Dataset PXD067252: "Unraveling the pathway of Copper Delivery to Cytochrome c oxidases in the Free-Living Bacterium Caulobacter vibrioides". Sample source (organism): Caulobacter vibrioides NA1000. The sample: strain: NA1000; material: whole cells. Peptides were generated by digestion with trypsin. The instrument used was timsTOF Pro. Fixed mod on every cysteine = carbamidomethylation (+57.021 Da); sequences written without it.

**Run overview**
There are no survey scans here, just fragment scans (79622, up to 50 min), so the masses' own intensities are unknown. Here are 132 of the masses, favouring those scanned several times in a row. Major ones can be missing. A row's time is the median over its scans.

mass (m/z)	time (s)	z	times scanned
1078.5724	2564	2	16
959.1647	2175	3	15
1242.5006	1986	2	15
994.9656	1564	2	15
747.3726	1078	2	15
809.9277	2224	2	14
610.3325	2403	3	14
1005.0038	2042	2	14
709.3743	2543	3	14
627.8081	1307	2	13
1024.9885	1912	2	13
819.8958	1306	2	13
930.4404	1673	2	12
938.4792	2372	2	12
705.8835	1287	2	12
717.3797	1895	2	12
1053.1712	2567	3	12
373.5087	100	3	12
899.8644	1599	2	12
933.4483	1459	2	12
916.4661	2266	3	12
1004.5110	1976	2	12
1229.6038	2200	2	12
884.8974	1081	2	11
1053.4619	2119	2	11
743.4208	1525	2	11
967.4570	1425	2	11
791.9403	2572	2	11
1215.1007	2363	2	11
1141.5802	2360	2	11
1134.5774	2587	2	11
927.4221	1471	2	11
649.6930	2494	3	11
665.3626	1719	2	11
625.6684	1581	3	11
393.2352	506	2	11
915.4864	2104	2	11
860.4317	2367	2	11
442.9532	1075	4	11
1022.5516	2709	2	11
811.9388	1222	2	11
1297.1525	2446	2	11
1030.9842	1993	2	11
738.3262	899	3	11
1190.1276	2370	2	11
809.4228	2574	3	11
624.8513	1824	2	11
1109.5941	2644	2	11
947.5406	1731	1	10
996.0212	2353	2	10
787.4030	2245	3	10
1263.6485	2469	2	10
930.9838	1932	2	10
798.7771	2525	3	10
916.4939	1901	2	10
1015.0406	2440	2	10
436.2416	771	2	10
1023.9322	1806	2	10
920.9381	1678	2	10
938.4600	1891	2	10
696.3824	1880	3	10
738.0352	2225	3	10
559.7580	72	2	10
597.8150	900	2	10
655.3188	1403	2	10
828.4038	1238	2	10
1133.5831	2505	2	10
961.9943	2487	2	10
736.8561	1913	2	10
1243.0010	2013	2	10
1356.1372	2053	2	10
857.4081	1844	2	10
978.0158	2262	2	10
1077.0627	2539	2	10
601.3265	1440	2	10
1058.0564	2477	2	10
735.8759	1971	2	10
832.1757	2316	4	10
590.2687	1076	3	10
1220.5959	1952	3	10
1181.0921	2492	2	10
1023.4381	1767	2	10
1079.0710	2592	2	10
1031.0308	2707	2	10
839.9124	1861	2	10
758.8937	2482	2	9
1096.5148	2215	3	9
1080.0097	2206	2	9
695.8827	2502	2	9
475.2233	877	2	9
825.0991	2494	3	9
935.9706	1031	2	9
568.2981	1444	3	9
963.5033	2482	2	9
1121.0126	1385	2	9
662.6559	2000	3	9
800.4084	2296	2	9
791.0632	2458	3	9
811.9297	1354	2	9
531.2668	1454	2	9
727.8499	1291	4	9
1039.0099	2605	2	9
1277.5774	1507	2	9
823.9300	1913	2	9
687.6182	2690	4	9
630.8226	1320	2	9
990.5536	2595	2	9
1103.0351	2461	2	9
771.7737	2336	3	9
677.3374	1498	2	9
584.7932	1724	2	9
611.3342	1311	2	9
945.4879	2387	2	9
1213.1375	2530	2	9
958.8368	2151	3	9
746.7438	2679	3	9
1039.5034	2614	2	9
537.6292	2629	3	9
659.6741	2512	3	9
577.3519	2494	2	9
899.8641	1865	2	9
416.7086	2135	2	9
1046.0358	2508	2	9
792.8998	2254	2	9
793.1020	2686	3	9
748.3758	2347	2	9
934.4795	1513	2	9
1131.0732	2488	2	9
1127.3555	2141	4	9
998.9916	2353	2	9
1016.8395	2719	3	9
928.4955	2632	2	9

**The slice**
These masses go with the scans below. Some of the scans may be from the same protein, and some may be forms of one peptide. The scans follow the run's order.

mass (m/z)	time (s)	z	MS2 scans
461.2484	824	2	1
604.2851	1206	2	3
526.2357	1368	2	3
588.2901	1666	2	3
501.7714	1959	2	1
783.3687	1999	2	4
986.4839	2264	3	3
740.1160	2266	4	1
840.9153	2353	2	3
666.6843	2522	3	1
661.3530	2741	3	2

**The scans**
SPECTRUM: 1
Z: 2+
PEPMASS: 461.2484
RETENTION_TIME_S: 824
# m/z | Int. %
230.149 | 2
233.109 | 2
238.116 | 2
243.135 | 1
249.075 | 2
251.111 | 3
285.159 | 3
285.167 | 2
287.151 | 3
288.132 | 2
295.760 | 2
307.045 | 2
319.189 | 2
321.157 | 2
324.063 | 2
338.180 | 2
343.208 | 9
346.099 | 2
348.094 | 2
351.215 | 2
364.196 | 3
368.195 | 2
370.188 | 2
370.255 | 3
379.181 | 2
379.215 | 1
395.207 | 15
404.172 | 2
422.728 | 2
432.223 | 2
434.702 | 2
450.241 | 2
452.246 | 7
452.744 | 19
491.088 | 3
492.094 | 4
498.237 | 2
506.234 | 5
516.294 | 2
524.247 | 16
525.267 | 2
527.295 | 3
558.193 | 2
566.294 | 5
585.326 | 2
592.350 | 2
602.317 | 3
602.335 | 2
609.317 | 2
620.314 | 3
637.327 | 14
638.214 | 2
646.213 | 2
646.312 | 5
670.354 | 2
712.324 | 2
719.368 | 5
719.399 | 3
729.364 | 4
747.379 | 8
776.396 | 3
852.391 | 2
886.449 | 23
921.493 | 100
Peptide: QRIEGYR (prob. 0.99)
Source protein: Valine--tRNA ligase (valS, Q9A8N3)
Fragment matches:
921.493: p
452.744: p-NH3++
524.247: y4
395.207: y3
637.327: y5
747.379: b6
452.246: p-H2O++
506.234: y4-H2O
566.294: b5-H2O
729.364: b6-H2O
620.314: y5-NH3
527.295: b4
370.255: a3
776.396: y6-NH3
338.180: y2
321.157: y2-NH3
285.167: b2

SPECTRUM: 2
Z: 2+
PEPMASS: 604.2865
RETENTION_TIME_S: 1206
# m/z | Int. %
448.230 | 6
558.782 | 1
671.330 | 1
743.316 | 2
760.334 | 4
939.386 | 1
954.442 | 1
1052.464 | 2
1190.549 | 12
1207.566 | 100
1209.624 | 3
Peptide: RLGASCDWSR (prob. 0.60)
Source protein: Valine--tRNA ligase (valS, Q9A8N3), if the peptide is right
Fragment matches:
1207.566: p
448.230: y3
760.334: b7
743.316: b7-NH3

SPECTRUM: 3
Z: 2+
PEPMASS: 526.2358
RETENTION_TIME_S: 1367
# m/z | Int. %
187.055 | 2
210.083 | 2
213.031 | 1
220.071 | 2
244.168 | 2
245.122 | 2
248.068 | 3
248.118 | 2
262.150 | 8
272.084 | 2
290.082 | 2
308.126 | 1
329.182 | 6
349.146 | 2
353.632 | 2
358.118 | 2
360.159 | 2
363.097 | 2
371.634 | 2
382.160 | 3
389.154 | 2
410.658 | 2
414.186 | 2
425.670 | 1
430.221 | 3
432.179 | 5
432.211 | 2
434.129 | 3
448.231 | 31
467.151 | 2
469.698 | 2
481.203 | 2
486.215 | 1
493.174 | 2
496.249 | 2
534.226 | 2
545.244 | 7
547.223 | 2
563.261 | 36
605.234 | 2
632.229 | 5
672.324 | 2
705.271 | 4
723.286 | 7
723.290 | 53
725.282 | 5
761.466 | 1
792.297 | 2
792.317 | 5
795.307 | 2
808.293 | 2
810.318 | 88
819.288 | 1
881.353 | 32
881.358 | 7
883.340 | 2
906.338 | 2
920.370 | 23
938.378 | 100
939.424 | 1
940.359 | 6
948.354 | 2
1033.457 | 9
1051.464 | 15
Peptide: LGASCDWSR (prob. 0.99)
Source protein: Valine--tRNA ligase (valS, Q9A8N3)
Fragment matches:
938.378: y8
810.318: y6
563.261: y4
448.231: y3
920.370: y8-H2O
1051.464: p
262.150: y2
723.286: y5
881.358: y7
545.244: y4-H2O
329.182: b4
432.179: y7-H2O++
792.317: y6-H2O
705.271: y5-H2O
430.221: y3-H2O
248.068: int(SC)
469.698: y8++
363.097: int(SCD)
353.632: y5-NH3++
245.122: y2-NH3

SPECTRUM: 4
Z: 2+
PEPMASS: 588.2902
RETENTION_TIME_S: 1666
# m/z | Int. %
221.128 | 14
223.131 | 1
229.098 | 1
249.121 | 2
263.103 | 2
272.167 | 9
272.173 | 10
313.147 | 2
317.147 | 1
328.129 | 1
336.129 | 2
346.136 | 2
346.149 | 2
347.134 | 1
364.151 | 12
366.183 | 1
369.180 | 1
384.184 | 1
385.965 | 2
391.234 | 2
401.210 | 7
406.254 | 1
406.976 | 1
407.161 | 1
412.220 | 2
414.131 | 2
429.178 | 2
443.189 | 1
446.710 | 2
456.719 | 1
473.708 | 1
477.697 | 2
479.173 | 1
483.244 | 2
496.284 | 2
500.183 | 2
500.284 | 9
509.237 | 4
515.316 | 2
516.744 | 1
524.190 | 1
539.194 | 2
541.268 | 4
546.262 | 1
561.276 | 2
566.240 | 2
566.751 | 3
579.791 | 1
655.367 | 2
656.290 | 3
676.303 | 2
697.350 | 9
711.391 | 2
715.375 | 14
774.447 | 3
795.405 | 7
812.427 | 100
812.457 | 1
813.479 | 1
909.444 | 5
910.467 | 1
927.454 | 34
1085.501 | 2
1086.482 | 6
Peptide: TFDPQSVEPR (prob. 0.99)
Source protein: Valine--tRNA ligase (valS, Q9A8N3)
Fragment matches:
812.427: y7
927.454: y8
715.375: y6
221.128: a2
364.151: b3
272.173: y2
500.284: y4
795.405: y7-NH3
909.444: y8-H2O
249.121: b2
263.103: int(FD)
412.220: int(PQSV)
443.189: b4-H2O
384.184: y3-NH3

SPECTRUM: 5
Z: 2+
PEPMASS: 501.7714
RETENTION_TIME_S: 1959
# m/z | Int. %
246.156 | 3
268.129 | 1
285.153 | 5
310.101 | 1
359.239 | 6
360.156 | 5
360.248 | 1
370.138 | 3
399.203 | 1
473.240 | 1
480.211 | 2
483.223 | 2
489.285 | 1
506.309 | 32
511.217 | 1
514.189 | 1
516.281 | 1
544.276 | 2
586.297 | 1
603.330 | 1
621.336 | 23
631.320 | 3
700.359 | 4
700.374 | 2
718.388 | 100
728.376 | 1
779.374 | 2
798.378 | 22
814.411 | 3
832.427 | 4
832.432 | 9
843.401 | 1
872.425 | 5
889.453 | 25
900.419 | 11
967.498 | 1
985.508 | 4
Peptide: LGNPDFLAR (prob. 0.99)
Source protein: Valine--tRNA ligase (valS, Q9A8N3)
Fragment matches:
718.388: y6
506.309: y4
889.453: y8
621.336: y5
832.432: y7
359.239: y3
285.153: b3
360.156: int(PDF)
872.425: y8-NH3
246.156: y2
480.211: b5-NH3
544.276: int(PDFLA)
700.374: y6-H2O
473.240: int(PDFL)
489.285: y4-NH3
268.129: b3-NH3
603.330: y5-H2O

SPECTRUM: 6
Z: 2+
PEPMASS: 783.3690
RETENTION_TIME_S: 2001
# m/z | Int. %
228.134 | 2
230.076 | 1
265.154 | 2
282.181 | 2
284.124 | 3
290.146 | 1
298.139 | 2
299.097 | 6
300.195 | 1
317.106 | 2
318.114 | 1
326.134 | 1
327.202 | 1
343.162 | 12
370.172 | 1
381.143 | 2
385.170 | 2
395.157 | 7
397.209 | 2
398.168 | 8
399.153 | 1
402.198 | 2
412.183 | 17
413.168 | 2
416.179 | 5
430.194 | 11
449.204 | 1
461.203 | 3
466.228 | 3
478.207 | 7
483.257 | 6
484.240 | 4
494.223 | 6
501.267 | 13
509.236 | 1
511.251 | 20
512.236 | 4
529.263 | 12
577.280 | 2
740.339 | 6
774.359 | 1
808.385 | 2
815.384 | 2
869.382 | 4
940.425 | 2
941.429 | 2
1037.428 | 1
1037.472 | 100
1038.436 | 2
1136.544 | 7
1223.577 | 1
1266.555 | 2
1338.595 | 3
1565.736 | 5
Peptide: LNDSVPAEYVGMDR (prob. 0.99)
Source protein: Valine--tRNA ligase (valS, Q9A8N3)
Fragment matches:
1037.472: y9
511.251: b5-H2O
412.183: b4-H2O
501.267: a5
529.263: b5
343.162: b3
430.194: b4
1136.544: y10
478.207: y4
740.339: y6
1565.736: p
416.179: int(NDSV)
512.236: b5-NH3
869.382: y7
1338.595: y12
461.203: int(PAEY)
397.209: int(VPAE)
413.168: b4-NH3
941.429: y8 iso1
228.134: b2
940.425: y8
402.198: a4
298.139: int(PAE)
577.280: y5
808.385: b8-H2O
326.134: b3-NH3
774.359: p-H2O++
1223.577: y11
290.146: y2
230.076: int(ND)
449.204: int(EYVG)

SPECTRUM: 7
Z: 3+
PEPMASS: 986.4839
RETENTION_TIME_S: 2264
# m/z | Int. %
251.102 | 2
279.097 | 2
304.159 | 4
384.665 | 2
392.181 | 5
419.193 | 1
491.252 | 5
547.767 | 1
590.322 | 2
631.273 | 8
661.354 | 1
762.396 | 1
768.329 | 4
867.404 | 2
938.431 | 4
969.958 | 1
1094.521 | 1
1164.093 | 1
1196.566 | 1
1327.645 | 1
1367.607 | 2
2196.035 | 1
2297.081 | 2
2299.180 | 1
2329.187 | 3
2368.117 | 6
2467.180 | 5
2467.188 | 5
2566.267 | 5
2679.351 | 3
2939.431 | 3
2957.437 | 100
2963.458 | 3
Peptide: DYIVVATTRPETMLGDTGVAVHPDDER (prob. 0.99)
Source protein: Valine--tRNA ligase (valS, Q9A8N3)
Fragment matches:
2957.437: p
631.273: y5
2368.117: y22
491.252: b4
392.181: b3
2467.188: y23
2566.267: y24
768.329: y6
938.431: y8
304.159: y2
2679.351: y25
867.404: y7
590.322: b5
1367.607: y13
2297.081: y21
279.097: b2
384.665: y6++
251.102: a2
547.767: y10++
419.193: y3
2196.035: y20
1164.093: b22++
969.958: y18++
1327.645: b25++
762.396: b7
661.354: b6
1094.521: y10

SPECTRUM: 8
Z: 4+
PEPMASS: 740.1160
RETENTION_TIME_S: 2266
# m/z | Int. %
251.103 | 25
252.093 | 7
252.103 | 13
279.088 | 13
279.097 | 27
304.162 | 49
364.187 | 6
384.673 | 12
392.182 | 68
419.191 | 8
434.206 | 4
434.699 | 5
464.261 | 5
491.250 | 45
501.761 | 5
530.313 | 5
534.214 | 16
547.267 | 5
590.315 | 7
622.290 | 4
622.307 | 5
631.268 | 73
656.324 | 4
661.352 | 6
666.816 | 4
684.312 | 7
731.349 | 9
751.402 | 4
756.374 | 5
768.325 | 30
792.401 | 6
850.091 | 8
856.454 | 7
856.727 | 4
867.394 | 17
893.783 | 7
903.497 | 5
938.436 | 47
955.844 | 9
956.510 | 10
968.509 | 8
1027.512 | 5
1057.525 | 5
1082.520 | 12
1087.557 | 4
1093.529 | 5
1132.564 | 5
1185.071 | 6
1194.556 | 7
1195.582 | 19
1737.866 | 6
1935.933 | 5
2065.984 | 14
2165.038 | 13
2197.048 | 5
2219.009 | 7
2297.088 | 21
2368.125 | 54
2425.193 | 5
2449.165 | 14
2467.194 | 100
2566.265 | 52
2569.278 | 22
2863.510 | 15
The same neutral mass as scan 7, in a different charge state and at about the same time. The peaks in common include that scan's y6, y6++, y7, y8, y21, y22, y23 and y24.
Peptide: DYIVVATTRPETMLGDTGVAVHPDDER (prob. 0.99)
Source protein: Valine--tRNA ligase (valS, Q9A8N3)
Fragment matches:
2467.194: y23
631.268: y5
392.182: b3
2368.125: y22
2566.265: y24
304.162: y2
938.436: y8
491.250: b4
768.325: y6
279.097: b2
251.103: a2
2297.088: y21
1195.582: y11
867.394: y7
534.214: y4
2449.165: y23-H2O
384.673: y6++
419.191: y3
590.315: b5
893.783: y25+++
684.312: y13++
364.187: a3
661.352: b6
501.761: b9-NH3++
434.206: y7++

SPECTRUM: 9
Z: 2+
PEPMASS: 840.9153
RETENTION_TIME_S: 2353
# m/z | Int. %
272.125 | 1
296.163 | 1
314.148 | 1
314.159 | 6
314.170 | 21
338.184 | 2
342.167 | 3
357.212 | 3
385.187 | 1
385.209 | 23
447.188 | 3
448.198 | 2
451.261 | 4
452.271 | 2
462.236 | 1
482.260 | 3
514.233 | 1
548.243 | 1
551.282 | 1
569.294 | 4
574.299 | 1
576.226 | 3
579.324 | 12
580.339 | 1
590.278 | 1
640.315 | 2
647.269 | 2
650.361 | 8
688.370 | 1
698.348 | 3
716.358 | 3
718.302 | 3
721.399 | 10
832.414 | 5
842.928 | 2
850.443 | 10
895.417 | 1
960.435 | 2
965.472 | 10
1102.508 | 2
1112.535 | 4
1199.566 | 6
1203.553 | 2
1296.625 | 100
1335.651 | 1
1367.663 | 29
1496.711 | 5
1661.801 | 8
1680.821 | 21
Peptide: ALEAPSFDEAAGALYR (prob. 0.99)
Source protein: Valine--tRNA ligase (valS, Q9A8N3)
Fragment matches:
1296.625: y12
1367.663: y13
385.209: b4
1680.821: p
314.170: b3
579.324: y5
965.472: y9
850.443: y8
721.399: y7
650.361: y6
1199.566: y11
832.414: p-NH3++
1496.711: y14
1112.535: y10
569.294: b6
451.261: y3
447.188: int(PSFD)
716.358: b7
482.260: b5
698.348: b7-H2O
357.212: a4
338.184: y2
1102.508: b11
647.269: int(PSFDEA)
960.435: b9
688.370: a7
272.125: int(EAA)
296.163: b3-H2O
551.282: b6-H2O

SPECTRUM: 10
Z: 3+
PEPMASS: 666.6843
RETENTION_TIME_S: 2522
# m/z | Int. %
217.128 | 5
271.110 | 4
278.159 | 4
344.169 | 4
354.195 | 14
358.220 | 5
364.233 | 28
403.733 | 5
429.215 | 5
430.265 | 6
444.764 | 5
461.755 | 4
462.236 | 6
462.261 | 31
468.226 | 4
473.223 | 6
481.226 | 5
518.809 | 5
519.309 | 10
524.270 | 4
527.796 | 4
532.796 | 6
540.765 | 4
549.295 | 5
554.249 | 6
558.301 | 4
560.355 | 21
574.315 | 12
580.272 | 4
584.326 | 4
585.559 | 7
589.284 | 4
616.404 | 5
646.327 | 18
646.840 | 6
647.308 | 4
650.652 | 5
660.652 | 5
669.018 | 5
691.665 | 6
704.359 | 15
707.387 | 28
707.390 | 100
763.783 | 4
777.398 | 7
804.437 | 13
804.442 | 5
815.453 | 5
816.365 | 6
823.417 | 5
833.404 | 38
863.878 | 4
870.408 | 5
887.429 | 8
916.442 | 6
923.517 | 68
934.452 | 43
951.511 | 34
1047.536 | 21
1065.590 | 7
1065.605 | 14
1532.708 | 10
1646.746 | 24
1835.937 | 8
Peptide: LLHPVM[Oxidation]PFITEELWEK (prob. 0.99)
Source protein: Valine--tRNA ligase (valS, Q9A8N3)
Fragment matches:
707.390: b6
923.517: a8
934.452: y7
833.404: y6
951.511: b8
364.233: b3
1047.536: y8
560.355: b5
646.327: y10++
704.359: y5
354.195: b6++
574.315: b10-H2O++
462.236: y3
532.796: b9++
473.223: int(ITEE)
916.442: y7-H2O
429.215: int(ELW)
804.442: b7
589.284: y9-NH3++
524.270: y8++
344.169: y5-NH3++

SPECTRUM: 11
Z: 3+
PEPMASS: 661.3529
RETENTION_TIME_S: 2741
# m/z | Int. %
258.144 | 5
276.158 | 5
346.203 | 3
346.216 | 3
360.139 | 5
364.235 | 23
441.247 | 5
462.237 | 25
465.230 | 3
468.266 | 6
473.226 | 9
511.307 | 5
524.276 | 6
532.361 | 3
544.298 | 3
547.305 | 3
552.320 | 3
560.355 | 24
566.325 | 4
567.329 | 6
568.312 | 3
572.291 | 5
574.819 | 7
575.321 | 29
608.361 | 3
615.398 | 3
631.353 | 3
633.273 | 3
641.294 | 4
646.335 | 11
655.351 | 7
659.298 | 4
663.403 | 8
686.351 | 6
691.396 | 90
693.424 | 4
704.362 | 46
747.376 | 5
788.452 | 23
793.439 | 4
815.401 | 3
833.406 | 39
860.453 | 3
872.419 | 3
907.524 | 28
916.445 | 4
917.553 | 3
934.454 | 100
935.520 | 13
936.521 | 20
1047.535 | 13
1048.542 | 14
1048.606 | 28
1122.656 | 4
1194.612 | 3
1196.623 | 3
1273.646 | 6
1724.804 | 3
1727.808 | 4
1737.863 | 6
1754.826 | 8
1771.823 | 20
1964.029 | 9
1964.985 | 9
Relative to scan 10, this peptide measures about 15.99 Da lighter. Shared peaks include scan 10's b5, y3, y5, y6, y7, y8, y8++ and y10++. Moved by the same mass, divided by the ion's charge: that scan's b6 to 691.396, b6++ to 346.203, b7 to 788.452, b8 to 935.520.
Peptide: LLHPVMPFITEELWEK (prob. 0.99)
Source protein: Valine--tRNA ligase (valS, Q9A8N3)
Fragment matches:
934.454: y7
691.396: b6
704.362: y5
833.406: y6
575.321: y4
907.524: a8
1048.606: b9
462.237: y3
560.355: b5
364.235: b3
788.452: b7
1048.542: y8 iso1
935.520: b8
1047.535: y8
646.335: y10++
473.226: int(ITEE)
663.403: a6
655.351: p-H2O+++
468.266: b8++
524.276: y8++
1273.646: y10-H2O
1737.863: y14-H2O
686.351: y5-H2O
258.144: y2-H2O
360.139: int(TEE)
276.158: y2
572.291: int(PVMPF)
916.445: y7-H2O
566.325: b10-H2O++
815.401: y6-H2O
532.361: a5
1194.612: y9
346.203: b6++
465.230: int(HPVM)

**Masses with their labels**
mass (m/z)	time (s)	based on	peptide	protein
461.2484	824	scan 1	QRIEGYR	valS
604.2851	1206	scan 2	RLGASCDWSR (uncertain)	valS, if the peptide is right
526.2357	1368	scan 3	LGASCDWSR	valS
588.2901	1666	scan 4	TFDPQSVEPR	valS
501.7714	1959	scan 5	LGNPDFLAR	valS
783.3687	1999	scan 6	LNDSVPAEYVGMDR	valS
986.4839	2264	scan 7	DYIVVATTRPETMLGDTGVAVHPDDER	valS
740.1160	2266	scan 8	DYIVVATTRPETMLGDTGVAVHPDDER	valS
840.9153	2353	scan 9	ALEAPSFDEAAGALYR	valS
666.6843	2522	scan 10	LLHPVM[Oxidation]PFITEELWEK	valS
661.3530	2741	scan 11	LLHPVMPFITEELWEK	valS

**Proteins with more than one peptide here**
- Scans 1, 3, 4, 5, 6, 7, 8, 9, 10 and 11: 8 peptides of Valine--tRNA ligase (valS, Q9A8N3). These scans cover residues 5-14, 133-141, 230-256, 322-335, 590-596, 647-662, 705-720 and 864-872 of its 906 residues. Scan 2 may belong here too.